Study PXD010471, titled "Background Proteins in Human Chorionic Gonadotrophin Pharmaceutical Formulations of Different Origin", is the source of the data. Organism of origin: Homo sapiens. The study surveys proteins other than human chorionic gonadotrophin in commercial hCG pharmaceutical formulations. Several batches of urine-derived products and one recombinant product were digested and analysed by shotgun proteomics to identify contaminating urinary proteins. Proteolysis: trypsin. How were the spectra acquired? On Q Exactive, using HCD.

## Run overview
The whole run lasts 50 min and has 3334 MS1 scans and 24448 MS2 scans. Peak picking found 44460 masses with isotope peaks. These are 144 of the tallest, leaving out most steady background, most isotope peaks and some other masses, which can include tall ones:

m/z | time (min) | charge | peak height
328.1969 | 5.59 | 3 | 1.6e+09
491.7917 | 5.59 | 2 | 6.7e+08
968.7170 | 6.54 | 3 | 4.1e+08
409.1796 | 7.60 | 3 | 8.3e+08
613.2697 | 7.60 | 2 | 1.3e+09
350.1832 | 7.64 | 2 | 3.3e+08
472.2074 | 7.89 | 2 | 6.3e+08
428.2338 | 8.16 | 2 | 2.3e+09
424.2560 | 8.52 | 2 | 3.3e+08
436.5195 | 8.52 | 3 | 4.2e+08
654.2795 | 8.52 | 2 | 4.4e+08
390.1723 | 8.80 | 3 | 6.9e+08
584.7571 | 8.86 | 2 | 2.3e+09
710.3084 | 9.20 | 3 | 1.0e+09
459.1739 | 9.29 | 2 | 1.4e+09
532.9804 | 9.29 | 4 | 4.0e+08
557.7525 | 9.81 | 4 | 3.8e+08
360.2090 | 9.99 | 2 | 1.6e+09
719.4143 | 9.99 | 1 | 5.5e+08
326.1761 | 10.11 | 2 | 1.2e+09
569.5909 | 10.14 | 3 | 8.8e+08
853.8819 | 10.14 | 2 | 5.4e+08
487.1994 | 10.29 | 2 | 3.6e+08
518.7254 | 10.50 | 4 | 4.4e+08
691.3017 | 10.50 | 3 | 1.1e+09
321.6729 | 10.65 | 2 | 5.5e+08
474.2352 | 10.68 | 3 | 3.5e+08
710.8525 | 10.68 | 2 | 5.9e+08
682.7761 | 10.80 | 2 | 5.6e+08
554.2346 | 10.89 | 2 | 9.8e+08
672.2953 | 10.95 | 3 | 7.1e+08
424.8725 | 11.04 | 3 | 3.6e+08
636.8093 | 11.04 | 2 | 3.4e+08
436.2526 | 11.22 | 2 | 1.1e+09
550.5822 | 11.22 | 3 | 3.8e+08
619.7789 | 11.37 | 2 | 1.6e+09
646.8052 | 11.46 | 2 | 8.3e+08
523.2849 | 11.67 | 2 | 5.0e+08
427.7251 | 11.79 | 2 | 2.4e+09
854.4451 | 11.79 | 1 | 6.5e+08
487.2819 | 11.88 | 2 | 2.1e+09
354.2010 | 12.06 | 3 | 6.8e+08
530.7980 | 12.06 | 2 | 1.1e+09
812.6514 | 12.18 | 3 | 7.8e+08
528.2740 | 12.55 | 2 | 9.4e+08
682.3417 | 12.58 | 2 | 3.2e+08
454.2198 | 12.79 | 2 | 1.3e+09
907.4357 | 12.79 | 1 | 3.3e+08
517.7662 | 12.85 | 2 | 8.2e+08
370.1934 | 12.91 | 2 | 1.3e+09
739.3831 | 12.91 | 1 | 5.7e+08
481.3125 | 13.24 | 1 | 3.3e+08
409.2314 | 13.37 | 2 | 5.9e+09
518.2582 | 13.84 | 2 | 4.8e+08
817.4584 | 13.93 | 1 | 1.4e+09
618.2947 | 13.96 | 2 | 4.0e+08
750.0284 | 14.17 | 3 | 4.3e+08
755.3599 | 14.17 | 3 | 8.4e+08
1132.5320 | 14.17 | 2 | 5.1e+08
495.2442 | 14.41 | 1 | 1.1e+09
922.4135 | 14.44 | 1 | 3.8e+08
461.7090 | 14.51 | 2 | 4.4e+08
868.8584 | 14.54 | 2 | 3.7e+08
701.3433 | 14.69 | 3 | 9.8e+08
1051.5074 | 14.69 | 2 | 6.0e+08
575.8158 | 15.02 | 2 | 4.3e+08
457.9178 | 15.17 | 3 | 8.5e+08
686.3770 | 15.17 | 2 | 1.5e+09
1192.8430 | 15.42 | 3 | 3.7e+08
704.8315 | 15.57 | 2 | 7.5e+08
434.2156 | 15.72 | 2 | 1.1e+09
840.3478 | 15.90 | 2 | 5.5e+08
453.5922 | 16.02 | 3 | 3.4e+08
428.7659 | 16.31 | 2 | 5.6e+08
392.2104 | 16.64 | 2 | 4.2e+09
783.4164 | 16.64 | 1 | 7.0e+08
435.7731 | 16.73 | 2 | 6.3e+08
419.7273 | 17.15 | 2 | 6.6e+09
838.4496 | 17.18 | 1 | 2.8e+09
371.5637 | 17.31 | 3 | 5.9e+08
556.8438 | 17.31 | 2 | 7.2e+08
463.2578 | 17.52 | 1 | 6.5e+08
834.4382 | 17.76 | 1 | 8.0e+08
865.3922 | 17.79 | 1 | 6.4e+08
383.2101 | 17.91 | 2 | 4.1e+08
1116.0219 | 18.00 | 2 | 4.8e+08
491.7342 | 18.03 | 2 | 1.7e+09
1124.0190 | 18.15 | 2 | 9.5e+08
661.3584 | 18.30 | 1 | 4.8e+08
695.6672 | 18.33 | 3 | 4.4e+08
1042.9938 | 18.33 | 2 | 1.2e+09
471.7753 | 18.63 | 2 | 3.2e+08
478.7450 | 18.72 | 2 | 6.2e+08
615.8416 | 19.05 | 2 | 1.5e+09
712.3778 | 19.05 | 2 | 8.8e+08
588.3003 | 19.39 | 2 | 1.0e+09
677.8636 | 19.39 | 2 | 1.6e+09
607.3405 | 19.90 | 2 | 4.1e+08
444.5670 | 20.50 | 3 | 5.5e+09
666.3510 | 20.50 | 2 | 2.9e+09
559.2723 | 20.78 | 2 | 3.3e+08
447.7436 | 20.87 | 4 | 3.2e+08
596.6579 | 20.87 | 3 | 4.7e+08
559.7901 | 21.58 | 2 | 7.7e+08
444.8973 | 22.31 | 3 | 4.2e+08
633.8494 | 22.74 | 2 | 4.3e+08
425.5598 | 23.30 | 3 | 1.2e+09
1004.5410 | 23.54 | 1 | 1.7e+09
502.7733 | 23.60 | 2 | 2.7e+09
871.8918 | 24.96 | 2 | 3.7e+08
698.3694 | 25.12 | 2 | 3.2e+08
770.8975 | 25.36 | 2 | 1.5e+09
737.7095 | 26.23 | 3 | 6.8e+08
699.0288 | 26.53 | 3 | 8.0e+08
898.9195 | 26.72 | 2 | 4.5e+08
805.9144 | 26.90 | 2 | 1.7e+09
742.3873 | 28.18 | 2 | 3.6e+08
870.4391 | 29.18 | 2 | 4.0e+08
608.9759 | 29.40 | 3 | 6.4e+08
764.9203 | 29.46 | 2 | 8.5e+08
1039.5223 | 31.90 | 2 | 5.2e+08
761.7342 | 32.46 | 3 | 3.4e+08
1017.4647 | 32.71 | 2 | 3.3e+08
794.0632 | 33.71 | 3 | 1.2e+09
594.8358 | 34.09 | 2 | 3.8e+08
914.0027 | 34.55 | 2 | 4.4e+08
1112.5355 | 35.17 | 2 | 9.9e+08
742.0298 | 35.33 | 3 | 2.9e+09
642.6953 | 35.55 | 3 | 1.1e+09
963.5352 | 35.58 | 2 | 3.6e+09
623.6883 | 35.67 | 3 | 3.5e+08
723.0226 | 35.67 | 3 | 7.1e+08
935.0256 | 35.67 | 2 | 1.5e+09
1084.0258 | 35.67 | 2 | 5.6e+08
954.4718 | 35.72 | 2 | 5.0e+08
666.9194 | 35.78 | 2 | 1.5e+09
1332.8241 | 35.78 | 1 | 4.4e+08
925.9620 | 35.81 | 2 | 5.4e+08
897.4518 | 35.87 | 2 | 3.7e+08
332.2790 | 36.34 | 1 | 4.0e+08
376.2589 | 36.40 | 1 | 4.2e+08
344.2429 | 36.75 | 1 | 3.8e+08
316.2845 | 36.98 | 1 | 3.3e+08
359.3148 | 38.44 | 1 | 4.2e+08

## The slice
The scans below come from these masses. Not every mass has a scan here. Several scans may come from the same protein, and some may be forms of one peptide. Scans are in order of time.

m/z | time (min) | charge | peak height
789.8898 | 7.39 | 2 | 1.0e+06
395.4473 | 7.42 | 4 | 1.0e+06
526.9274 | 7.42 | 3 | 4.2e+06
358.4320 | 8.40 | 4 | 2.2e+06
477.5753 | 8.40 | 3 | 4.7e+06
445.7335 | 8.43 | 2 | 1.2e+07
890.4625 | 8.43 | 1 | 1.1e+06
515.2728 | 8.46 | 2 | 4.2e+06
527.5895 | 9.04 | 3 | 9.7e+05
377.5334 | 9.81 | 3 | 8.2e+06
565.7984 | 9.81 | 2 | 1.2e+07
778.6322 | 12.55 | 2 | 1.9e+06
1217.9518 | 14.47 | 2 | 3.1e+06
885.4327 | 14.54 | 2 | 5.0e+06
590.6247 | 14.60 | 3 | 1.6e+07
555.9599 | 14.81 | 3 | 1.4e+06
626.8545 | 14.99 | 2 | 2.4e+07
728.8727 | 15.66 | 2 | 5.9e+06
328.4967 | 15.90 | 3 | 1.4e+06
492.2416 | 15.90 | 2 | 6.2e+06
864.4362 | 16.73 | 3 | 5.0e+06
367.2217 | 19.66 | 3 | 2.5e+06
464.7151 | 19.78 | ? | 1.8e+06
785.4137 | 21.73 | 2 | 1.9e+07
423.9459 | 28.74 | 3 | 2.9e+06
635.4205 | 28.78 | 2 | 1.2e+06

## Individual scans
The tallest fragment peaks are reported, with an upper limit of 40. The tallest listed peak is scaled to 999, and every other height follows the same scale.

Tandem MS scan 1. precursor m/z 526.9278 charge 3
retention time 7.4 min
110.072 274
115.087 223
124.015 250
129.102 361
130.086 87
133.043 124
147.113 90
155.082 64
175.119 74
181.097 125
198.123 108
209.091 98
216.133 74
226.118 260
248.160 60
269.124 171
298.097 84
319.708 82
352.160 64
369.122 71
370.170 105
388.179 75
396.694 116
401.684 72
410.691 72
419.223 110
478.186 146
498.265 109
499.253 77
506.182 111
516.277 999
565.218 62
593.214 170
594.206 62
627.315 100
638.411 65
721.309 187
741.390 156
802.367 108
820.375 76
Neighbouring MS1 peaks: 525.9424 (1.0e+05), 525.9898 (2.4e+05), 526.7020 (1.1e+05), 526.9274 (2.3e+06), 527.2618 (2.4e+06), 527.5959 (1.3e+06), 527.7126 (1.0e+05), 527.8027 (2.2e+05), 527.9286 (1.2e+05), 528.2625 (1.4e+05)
Fragment assignments: y1 +K (147.113) | y2 +T (248.160) | y4 +GN (419.223) | y5 +P (516.277) | y7 +PQ (741.390) | y1-18 (129.102) | y1-17 (130.086) | y5-18 (498.265) | y5-17 (499.253) | y6-17 (627.315) | b2-18 (209.091) | b3-18 (369.122) | b4-18 (506.182) | b5-18 (593.214) | b6-18 (721.309) | b7-18 (820.375) | b7-18^2 (410.691) | int. PG (155.082) | int. PQ-28 (198.123) | int. SK (216.133) | int. PQ (226.118) | int. PGN (269.124) | int. C[Carbamidomethyl]H (298.097) | int. PGNT (370.170) | H immonium (110.072) | C(cam) immonium (133.043)
Peptide matches:
- EPC[Carbamidomethyl]HSKVPQPGNTK: 0.90
Protein: Small proline-rich protein 3 (SPRR3, Q9UBC9)

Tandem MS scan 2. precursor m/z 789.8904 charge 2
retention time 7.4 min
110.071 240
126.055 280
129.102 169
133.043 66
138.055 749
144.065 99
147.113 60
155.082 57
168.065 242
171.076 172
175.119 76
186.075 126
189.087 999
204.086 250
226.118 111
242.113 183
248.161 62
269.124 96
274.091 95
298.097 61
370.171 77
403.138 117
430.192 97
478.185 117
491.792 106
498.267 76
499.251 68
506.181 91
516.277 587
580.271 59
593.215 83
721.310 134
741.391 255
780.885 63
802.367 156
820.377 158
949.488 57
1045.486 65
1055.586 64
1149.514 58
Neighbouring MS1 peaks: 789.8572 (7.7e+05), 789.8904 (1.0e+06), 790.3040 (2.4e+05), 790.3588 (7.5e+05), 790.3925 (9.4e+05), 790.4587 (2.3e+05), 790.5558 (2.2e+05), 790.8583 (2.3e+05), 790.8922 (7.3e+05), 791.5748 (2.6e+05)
Same neutral mass as scan 1, at another charge and at about the same time. Recurring here: scan 1's y1, y2, y5 and y7.
Fragment assignments: y1 +K (147.113) | y2 +T (248.161) | y5 +PGN (516.277) | y7 +PQ (741.391) | y10 +SKV (1055.586) | y1-18 (129.102) | y5-18 (498.267) | y5-17 (499.251) | b4-18 (506.181) | b5-18 (593.215) | b6-18 (721.310) | b7-18 (820.377) | b9-18 (1045.486) | p-18^2 (780.885) | int. PGN (269.124) | int. PGNT (370.171) | H immonium (110.071) | C(cam) immonium (133.043)
Peptide matches:
- EPC[Carbamidomethyl]HSKVPQPGNTK: 0.90
Protein: Small proline-rich protein 3 (SPRR3, Q9UBC9)

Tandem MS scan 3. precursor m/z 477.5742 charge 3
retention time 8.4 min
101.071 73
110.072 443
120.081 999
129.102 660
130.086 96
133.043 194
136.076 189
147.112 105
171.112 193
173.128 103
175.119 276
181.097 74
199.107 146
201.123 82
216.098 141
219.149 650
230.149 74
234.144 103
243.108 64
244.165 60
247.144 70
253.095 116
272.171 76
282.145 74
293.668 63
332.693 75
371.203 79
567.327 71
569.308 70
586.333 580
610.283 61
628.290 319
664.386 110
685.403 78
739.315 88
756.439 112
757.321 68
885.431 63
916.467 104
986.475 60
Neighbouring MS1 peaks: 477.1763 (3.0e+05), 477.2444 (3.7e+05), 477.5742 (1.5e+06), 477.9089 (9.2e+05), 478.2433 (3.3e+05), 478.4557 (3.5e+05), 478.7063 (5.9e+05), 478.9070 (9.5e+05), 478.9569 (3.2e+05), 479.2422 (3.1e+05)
Fragment assignments: y1 +K (147.112) | y2 +S (234.144) | y3 +H (371.203) | y5 +PC[Carbamidomethyl] (628.290) | y6 +E (757.321) | y7 +K (885.431) | y8 +T (986.475) | b2 +FV (247.144) | y1-18 (129.102) | y1-17 (130.086) | y5-18 (610.283) | y6-18 (739.315) | a2 (219.149) | int. PT-28 (171.112) | int. PT-18 (181.097) | int. PT (199.107) | int. TK (230.149) | H immonium (110.072) | F immonium (120.081) | C(cam) immonium (133.043)
Peptide matches:
- FVPTTKEPC[Carbamidomethyl]HSK: 0.99
Protein: Small proline-rich protein 3 (SPRR3, Q9UBC9)

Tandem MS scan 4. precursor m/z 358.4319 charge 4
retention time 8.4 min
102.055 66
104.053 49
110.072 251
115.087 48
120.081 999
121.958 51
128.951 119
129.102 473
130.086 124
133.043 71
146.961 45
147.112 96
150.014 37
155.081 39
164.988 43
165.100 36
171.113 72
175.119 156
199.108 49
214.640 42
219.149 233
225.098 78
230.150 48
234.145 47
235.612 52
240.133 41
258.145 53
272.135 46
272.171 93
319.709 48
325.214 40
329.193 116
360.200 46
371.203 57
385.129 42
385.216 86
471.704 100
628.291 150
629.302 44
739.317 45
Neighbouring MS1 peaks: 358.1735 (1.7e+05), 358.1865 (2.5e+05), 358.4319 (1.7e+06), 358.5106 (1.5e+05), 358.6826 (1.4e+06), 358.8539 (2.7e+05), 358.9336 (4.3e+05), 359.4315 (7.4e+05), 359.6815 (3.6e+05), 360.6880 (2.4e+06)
The same neutral mass as scan 3, at another charge and at about the same time. Shared peaks include scan 3's y1, y2, y3 and y5.
Fragment assignments: y1 +K (147.112) | y2 +S (234.145) | y3 +H (371.203) | y5 +PC[Carbamidomethyl] (628.291) | y1-18 (129.102) | y1-17 (130.086) | y6-18 (739.317) | a2 (219.149) | int. PT-28 (171.113) | int. PT (199.108) | int. HS (225.098) | int. TK (230.150) | int. KE-18 (240.133) | int. KE (258.145) | int. C[Carbamidomethyl]HS (385.129) | E immonium (102.055) | H immonium (110.072) | F immonium (120.081) | C(cam) immonium (133.043)
Peptide matches:
- FVPTTKEPC[Carbamidomethyl]HSK: 0.80
Protein: Small proline-rich protein 3 (SPRR3, Q9UBC9), if the peptide is right

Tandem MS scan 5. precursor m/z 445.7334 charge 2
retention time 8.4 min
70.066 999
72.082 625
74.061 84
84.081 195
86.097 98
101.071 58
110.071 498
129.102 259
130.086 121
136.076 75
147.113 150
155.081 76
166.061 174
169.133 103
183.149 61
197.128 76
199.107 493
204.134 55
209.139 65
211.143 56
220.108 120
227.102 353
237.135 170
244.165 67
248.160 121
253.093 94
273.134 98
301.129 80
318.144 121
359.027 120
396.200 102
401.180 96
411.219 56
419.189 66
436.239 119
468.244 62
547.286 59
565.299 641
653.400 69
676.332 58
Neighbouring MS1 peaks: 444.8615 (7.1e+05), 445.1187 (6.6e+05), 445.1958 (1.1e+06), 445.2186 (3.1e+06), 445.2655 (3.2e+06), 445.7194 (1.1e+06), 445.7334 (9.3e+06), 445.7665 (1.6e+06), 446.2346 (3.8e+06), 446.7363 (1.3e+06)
Fragment assignments: y1 +K (147.113) | y2 +T (248.160) | y3 +Y (411.219) | y4 +G (468.244) | y5 +P (565.299) | y7^2 +PE (396.200) | b2 +VP (197.128) | y1-18 (129.102) | y1-17 (130.086) | y5-18 (547.286) | y6-18 (676.332) | a2 (169.133) | int. PG (155.081) | int. PE-28 (199.107) | int. PE (227.102) | int. PGY (318.144) | int. PGYT (419.189) | P immonium (70.066) | V immonium (72.082) | T immonium (74.061) | K-17 immonium (84.081) | Y immonium (136.076)
Peptide matches:
- VPEPGYTK: 0.99
Protein: Small proline-rich protein 3 (SPRR3, Q9UBC9)

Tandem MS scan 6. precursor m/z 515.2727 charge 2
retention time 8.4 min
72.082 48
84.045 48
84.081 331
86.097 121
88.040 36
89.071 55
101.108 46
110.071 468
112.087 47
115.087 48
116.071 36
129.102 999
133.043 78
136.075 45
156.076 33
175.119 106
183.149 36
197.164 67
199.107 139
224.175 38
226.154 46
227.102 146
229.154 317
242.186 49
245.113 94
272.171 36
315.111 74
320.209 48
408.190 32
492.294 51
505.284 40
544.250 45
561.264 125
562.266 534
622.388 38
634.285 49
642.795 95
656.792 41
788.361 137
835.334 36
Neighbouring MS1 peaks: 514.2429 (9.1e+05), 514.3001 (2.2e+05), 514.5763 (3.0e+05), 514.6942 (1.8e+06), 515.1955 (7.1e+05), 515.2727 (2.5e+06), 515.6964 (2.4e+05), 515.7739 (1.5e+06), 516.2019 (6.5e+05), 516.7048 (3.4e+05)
Fragment assignments: y3 +C[Carbamidomethyl]TK (408.190) | y5 +PG (562.266) | y7 +PE (788.361) | b2 +KI (242.186) | y1-18 (129.102) | y5-18 (544.250) | b2-18 (224.175) | a1 (101.108) | int. PGC[Carbamidomethyl] (315.111) | E-18 immonium (84.045) | K-17 immonium (84.081) | L/I immonium (86.097) | C(cam) immonium (133.043)
Peptide matches:
- KIPEPGC[Carbamidomethyl]TK: 0.60
Protein: Small proline-rich protein 3 (SPRR3, Q9UBC9), if the peptide is right

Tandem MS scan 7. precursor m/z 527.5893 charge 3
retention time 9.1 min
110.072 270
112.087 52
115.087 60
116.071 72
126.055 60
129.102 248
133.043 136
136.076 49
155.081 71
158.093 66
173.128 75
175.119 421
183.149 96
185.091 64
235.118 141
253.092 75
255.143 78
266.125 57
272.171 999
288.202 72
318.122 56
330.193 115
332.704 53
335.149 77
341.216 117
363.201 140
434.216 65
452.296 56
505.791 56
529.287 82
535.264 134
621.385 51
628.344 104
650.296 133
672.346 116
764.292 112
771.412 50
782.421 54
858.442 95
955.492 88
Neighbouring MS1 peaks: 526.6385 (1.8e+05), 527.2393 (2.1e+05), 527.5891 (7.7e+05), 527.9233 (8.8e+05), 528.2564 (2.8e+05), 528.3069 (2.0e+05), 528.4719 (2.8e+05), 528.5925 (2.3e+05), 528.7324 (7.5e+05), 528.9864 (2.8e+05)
Fragment assignments: y1 +R (175.119) | y2 +C[Carbamidomethyl] (335.149) | y3 +V (434.216) | y4 +T (535.264) | y5 +D (650.296) | y1-17 (158.093) | y2-17 (318.122) | R-17 immonium (112.087) | C(cam) immonium (133.043)
Peptide matches:
- KQLC[Carbamidomethyl]TATQDTVC[Carbamidomethyl]R: 0.90
Protein: Tumor necrosis factor receptor superfamily member 4 (TNFRSF4, P43489)

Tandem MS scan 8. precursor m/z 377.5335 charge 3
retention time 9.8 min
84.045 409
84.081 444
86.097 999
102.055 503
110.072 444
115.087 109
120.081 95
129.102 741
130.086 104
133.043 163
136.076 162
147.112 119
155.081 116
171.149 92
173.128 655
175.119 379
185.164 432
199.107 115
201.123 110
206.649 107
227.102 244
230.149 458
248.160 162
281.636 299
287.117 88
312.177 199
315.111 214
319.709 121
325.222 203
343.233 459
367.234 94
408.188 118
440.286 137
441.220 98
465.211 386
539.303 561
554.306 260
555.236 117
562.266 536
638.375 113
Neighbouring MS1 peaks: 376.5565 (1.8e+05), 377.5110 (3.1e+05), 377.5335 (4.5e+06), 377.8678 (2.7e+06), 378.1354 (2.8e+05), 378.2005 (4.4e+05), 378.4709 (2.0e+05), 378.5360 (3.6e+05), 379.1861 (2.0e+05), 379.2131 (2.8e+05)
Fragment assignments: y1 +K (147.112) | y2 +T (248.160) | y3 +C[Carbamidomethyl] (408.188) | y4 +G (465.211) | y5 +P (562.266) | y5^2 (281.636) | b2 +TK (230.149) | b3 +I (343.233) | b4 +P (440.286) | y1-18 (129.102) | y1-17 (130.086) | b3-18 (325.222) | int. PGC[Carbamidomethyl] (315.111) | E-18 immonium (84.045) | K-17 immonium (84.081) | L/I immonium (86.097) | E immonium (102.055) | C(cam) immonium (133.043)
Peptide matches:
- TKIPEPGC[Carbamidomethyl]TK: 0.99
Protein: Small proline-rich protein 3 (SPRR3, Q9UBC9)

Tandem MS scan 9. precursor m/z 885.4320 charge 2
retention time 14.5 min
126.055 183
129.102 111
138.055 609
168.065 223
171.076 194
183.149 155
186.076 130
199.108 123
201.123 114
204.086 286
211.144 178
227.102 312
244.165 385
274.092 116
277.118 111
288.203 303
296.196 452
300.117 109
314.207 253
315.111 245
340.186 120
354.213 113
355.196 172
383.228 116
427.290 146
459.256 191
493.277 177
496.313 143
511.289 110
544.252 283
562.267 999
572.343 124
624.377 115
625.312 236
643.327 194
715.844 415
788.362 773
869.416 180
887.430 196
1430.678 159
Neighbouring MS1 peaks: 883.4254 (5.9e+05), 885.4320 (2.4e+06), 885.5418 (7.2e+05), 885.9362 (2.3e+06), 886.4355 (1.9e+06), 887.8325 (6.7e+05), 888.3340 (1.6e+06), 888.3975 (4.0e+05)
Fragment assignments: y5 (562.267) | y7 +PE (788.362) | y8 +V (887.430) | y13 (1430.678) | y13^2 (715.844) | b2 +IP (211.144) | b3 +E (340.186) | y1-18 (129.102) | y5-18 (544.252) | y8-18 (869.416) | a2 (183.149) | int. PGC[Carbamidomethyl] (315.111) | int. PGC[Carbamidomethyl]TKV (643.327)
Peptide matches:
- IPEPGC[Carbamidomethyl]TKVPEPGC[Carbamidomethyl]TK: 0.90
Protein: Small proline-rich protein 3 (SPRR3, Q9UBC9)

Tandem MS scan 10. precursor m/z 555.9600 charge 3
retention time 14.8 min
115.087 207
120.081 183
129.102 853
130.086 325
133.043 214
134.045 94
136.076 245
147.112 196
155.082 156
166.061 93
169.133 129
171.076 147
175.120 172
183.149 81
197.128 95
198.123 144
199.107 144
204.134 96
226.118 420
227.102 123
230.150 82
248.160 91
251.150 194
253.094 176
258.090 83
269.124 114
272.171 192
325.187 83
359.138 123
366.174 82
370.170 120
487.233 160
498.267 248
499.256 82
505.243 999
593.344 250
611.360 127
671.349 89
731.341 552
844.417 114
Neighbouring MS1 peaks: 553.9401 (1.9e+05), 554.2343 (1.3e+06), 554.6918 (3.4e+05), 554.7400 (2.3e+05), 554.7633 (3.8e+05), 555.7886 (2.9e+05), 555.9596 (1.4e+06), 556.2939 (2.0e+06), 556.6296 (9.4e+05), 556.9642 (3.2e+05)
Fragment assignments: y1 +K (147.112) | y2 +T (248.160) | y5 +PGC (505.243) | y7 +PE (731.341) | y7^2 (366.174) | y8 +I (844.417) | y13^2 (671.349) | b2 +VP (197.128) | b3 +Q (325.187) | y1-18 (129.102) | y1-17 (130.086) | y2-18 (230.150) | y5-18 (487.233) | a2 (169.133) | int. PGC (258.090) | int. PGN (269.124) | int. PGCT (359.138) | int. PGNT (370.170) | int. PGNTK (498.267)
Peptide matches:
- VPQPGNTKIPEPGCTK: 0.90
Protein: Small proline-rich protein 3 (SPRR3, Q9UBC9)

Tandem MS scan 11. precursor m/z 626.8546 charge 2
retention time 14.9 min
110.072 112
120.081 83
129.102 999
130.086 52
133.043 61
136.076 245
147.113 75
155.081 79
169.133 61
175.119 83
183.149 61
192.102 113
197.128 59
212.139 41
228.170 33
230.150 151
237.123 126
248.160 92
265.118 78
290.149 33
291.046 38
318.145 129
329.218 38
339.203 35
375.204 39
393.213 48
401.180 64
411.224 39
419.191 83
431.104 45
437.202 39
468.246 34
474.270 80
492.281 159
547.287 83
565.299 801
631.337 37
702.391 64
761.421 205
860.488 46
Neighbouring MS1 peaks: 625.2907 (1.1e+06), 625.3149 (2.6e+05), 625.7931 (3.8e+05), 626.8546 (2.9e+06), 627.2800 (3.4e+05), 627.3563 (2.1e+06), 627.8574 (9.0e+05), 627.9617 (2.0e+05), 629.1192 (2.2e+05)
Fragment assignments: y1 +K (147.113) | y2 +T (248.160) | y3 +Y (411.224) | y4 +G (468.246) | y5 +P (565.299) | y7 +PV (761.421) | y8 +V (860.488) | b2 +YT (265.118) | b3 +K (393.213) | b4 +V (492.281) | y1-18 (129.102) | y1-17 (130.086) | y2-18 (230.150) | y5-18 (547.287) | b3-18 (375.204) | b4-18 (474.270) | a2 (237.123) | int. PG (155.081) | int. VP-28 (169.133) | int. VP (197.128) | int. KV (228.170) | int. PGY (318.145) | int. TKV (329.218) | int. PGYT (419.191) | Y immonium (136.076)
Peptide matches:
- YTKVPVPGYTK: 0.99
Protein: Small proline-rich protein 3 (SPRR3, Q9UBC9)

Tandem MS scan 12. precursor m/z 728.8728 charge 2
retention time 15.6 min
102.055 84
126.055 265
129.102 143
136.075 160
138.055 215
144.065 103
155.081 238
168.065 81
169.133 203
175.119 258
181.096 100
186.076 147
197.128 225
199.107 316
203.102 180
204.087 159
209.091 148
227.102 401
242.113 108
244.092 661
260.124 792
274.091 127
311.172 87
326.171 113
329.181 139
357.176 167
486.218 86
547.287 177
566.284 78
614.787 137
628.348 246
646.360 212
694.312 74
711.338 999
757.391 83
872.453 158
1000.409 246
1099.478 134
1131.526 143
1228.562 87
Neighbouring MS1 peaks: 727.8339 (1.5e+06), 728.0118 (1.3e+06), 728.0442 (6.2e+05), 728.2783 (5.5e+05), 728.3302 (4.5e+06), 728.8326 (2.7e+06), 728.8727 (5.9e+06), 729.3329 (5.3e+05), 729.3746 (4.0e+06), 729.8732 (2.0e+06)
Fragment assignments: y3 +PGS (260.124) | y5 +PE (486.218) | y11^2 (566.284) | b2 +VP (197.128) | b3 +E (326.171) | b8 (872.453) | y3-18 (242.113) | a2 (169.133) | int. PGYTK (547.287) | int. PGYTKV (646.360) | E immonium (102.055) | Y immonium (136.075)
Peptide matches:
- VPEPGYTKVPEPGS: 0.75
Protein: Small proline-rich protein 3 (SPRR3, Q9UBC9), if the peptide is right

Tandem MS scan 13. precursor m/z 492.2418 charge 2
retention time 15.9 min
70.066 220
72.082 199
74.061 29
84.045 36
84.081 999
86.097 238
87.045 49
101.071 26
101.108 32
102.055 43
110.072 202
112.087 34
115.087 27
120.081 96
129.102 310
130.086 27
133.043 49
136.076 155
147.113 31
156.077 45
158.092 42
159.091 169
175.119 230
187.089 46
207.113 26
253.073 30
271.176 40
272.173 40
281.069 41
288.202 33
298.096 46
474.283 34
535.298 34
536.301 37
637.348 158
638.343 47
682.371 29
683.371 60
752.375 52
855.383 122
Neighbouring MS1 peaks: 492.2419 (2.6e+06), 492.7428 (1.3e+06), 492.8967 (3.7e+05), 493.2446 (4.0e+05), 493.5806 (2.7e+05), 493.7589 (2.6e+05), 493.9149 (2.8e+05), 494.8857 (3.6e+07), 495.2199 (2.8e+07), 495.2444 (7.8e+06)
Fragment assignments: y1 +R (175.119) | y2 +I (288.202) | y3 +W (474.283) | y4 +Y (637.348) | y5 +D (752.375) | y6 +C (855.383) | y1-17 (158.092) | y2-17 (271.176) | a1 (101.108) | K-17 immonium (84.081) | L/I immonium (86.097) | R-17 immonium (112.087) | Y immonium (136.076) | W immonium (159.091)
Peptide matches:
- KCDYWIR: 0.99
Protein: Neutrophil gelatinase-associated lipocalin (LCN2, P80188)

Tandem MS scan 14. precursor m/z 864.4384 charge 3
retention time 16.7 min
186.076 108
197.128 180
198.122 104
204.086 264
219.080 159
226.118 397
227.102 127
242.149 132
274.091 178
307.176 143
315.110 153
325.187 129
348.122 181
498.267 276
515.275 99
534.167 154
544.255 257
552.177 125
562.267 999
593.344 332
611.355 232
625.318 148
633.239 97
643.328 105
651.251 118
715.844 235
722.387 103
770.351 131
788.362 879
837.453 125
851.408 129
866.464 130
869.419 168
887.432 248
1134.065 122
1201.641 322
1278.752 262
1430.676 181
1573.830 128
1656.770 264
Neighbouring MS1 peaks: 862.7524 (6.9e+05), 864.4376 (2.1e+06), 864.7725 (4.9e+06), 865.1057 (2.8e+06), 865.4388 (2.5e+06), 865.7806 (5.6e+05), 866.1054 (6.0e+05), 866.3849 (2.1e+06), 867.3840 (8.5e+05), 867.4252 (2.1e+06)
Against scan 9, this peptide measures about 821.44 Da heavier. Shared peaks include scan 9's y5, y7, y8, y13 and y13^2.
Fragment assignments: y5 (562.267) | y7 +PE (788.362) | y8 +V (887.432) | y13 (1430.676) | y13^2 (715.844) | y15 +PE (1656.770) | y21^2 (1134.065) | b2 +VP (197.128) | b3 +Q (325.187) | y5-18 (544.255) | y7-18 (770.351) | y8-18 (869.419) | b3-18 (307.176) | int. PQ-28 (198.122) | int. PQ (226.118) | int. PE (227.102) | int. PGNTK (498.267) | int. PGNTKI (611.355) | int. PGC[Carbamidomethyl]TKV (643.328)
Peptide matches:
- VPQPGNTKIPEPGC[Carbamidomethyl]TKVPEPGC[Carbamidomethyl]TK: 0.90
Protein: Small proline-rich protein 3 (SPRR3, Q9UBC9)

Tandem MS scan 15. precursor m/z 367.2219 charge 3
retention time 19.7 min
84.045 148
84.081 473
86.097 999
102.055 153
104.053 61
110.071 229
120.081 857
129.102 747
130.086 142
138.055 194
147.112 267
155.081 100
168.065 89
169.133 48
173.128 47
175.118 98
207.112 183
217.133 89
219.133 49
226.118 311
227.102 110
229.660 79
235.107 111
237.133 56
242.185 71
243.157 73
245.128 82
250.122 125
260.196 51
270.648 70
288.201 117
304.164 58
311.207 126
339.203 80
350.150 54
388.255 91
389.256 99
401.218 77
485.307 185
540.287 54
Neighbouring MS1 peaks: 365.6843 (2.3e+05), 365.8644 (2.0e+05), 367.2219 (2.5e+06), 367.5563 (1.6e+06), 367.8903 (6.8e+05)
Fragment assignments: y1 +K (147.112) | y2 +I (260.196) | y4 +GA (388.255) | y5 +P (485.307) | y5^2 (243.157) | b2 +IK (242.185) | b3 +F (389.256) | y1-18 (129.102) | y1-17 (130.086) | int. PG (155.081) | int. FP-28 (217.133) | int. PGA (226.118) | int. PE (227.102) | int. FP (245.128) | int. PGAI (339.203) | E-18 immonium (84.045) | K-17 immonium (84.081) | L/I immonium (86.097) | E immonium (102.055) | F immonium (120.081)
Peptide matches:
- IKFPEPGAIK: 0.99
Protein: Small proline-rich protein 3 (SPRR3, Q9UBC9)

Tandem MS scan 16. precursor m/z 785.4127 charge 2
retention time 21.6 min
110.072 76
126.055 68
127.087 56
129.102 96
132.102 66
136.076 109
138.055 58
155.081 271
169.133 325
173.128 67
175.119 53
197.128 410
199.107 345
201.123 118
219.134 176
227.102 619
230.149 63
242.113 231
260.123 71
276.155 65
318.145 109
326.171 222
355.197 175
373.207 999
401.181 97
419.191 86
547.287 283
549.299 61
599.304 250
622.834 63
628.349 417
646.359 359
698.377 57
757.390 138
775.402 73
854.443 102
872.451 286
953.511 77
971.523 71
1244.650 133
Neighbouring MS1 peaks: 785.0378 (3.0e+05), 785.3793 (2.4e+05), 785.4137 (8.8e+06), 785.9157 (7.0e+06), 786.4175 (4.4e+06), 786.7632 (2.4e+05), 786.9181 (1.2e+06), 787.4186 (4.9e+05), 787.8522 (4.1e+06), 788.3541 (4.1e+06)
Fragment assignments: y1 +I (132.102) | y2 +S (219.134) | y3 +G (276.155) | y4 +P (373.207) | y6 +PE (599.304) | y7 +V (698.377) | y12 (1244.650) | y12^2 (622.834) | b2 +VP (197.128) | b3 +E (326.171) | b8 (872.451) | b9 +V (971.523) | y2-18 (201.123) | y4-18 (355.197) | b8-18 (854.443) | b9-18 (953.511) | a2 (169.133) | int. PG-28 (127.087) | int. PG (155.081) | int. PE-28 (199.107) | int. PE (227.102) | int. TK (230.149) | int. PGS (242.113) | int. PGY (318.145) | int. PGYT (419.191) | int. PGYTK (547.287) | int. PGYTKV (646.359) | Y immonium (136.076)
Peptide matches:
- VPEPGYTKVPEPGSI: 0.99
Protein: Small proline-rich protein 3 (SPRR3, Q9UBC9)

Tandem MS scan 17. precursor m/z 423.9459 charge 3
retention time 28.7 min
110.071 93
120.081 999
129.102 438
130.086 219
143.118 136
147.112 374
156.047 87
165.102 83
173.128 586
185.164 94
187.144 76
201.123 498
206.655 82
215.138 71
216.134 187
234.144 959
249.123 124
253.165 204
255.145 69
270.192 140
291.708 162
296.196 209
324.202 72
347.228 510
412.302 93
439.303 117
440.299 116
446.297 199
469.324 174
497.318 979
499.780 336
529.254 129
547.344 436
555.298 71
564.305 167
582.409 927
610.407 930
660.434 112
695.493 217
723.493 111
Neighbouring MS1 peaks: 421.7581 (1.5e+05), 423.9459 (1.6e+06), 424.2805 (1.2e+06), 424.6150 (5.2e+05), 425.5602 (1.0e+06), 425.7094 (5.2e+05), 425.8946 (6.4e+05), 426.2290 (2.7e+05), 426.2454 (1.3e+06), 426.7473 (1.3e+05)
Fragment assignments: y1 +K (147.112) | y2 +S (234.144) | y3 +I (347.228) | y4 +V (446.297) | y5 +T (547.344) | y6 +L (660.434) | b2 +IR (270.192) | b4 +AV (440.299) | b5 +G (497.318) | b6 +L (610.407) | b7 +L (723.493) | y1-18 (129.102) | y1-17 (130.086) | y2-18 (216.134) | y4-17^2 (215.138) | b2-17 (253.165) | b3-17 (324.202) | a4 (412.302) | a5 (469.324) | a6 (582.409) | a7 (695.493) | int. TV-28 (173.128) | int. TV (201.123)
Peptide matches:
- IRAVGLLTVISK: 0.99
Protein: Prostate stem cell antigen (PSCA, O43653)

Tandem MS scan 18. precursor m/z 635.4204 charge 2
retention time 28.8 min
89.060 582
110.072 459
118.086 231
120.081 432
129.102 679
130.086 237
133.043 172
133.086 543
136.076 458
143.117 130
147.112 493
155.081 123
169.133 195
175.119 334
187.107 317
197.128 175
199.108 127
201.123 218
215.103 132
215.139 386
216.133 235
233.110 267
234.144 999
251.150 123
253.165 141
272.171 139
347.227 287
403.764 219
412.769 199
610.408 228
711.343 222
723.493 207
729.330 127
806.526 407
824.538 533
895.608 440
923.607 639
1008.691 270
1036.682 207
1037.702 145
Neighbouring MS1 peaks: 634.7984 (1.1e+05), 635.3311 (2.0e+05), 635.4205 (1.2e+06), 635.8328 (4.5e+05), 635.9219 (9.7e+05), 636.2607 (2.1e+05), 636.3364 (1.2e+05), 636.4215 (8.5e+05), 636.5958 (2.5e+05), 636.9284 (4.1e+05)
Same neutral mass as scan 17, at another charge and at about the same time. Shared peaks include that scan's b6, b7, y1, y2 and y3.
Fragment assignments: y1 +K (147.112) | y2 +S (234.144) | y3 +I (347.227) | b6 (610.408) | b7 +L (723.493) | b8 +T (824.538) | b8^2 (412.769) | b9 +V (923.607) | b10 +I (1036.682) | y1-18 (129.102) | y1-17 (130.086) | y2-18 (216.133) | b2-17 (253.165) | b8-18 (806.526) | b8-18^2 (403.764) | a9 (895.608) | a10 (1008.691) | int. LT-18 (197.128) | int. TV (201.123) | int. LT (215.139)
Peptide matches:
- IRAVGLLTVISK: 0.99
Protein: Prostate stem cell antigen (PSCA, O43653)

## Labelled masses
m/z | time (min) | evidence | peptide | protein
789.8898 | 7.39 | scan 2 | EPC[Carbamidomethyl]HSKVPQPGNTK | SPRR3
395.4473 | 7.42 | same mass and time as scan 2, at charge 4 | EPC[Carbamidomethyl]HSKVPQPGNTK | SPRR3
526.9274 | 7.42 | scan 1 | EPC[Carbamidomethyl]HSKVPQPGNTK | SPRR3
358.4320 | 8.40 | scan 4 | FVPTTKEPC[Carbamidomethyl]HSK (uncertain) | SPRR3, if the peptide is right
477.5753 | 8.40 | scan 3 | FVPTTKEPC[Carbamidomethyl]HSK | SPRR3
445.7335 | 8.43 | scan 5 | VPEPGYTK | SPRR3
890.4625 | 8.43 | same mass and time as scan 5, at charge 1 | VPEPGYTK | SPRR3
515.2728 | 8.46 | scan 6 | KIPEPGC[Carbamidomethyl]TK (uncertain) | SPRR3, if the peptide is right
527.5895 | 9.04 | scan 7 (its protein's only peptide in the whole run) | KQLC[Carbamidomethyl]TATQDTVC[Carbamidomethyl]R | TNFRSF4 (rests on one peptide)
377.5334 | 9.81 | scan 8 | TKIPEPGC[Carbamidomethyl]TK | SPRR3
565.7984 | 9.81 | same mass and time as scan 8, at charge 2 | TKIPEPGC[Carbamidomethyl]TK | SPRR3
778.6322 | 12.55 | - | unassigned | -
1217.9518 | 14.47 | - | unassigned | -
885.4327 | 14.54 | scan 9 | IPEPGC[Carbamidomethyl]TKVPEPGC[Carbamidomethyl]TK | SPRR3
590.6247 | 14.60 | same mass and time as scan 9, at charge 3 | IPEPGC[Carbamidomethyl]TKVPEPGC[Carbamidomethyl]TK | SPRR3
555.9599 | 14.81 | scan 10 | VPQPGNTKIPEPGCTK | SPRR3
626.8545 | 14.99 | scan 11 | YTKVPVPGYTK | SPRR3
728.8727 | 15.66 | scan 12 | VPEPGYTKVPEPGS (uncertain) | SPRR3, if the peptide is right
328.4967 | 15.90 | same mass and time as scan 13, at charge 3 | KCDYWIR | LCN2
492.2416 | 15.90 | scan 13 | KCDYWIR | LCN2
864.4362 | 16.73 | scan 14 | VPQPGNTKIPEPGC[Carbamidomethyl]TKVPEPGC[Carbamidomethyl]TK | SPRR3
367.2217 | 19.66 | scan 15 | IKFPEPGAIK | SPRR3
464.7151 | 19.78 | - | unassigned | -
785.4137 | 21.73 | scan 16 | VPEPGYTKVPEPGSI | SPRR3
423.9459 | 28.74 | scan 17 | IRAVGLLTVISK | PSCA
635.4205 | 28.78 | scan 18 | IRAVGLLTVISK | PSCA

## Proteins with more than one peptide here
- Scans 1, 2, 3, 5, 8, 9, 10, 11, 14, 15 and 16: 10 peptides of Small proline-rich protein 3 (SPRR3, Q9UBC9). These scans cover residues 33-68, 101-115, 123-132 and 138-148 of its 169 residues. Scans 4, 6 and 12 may belong here too.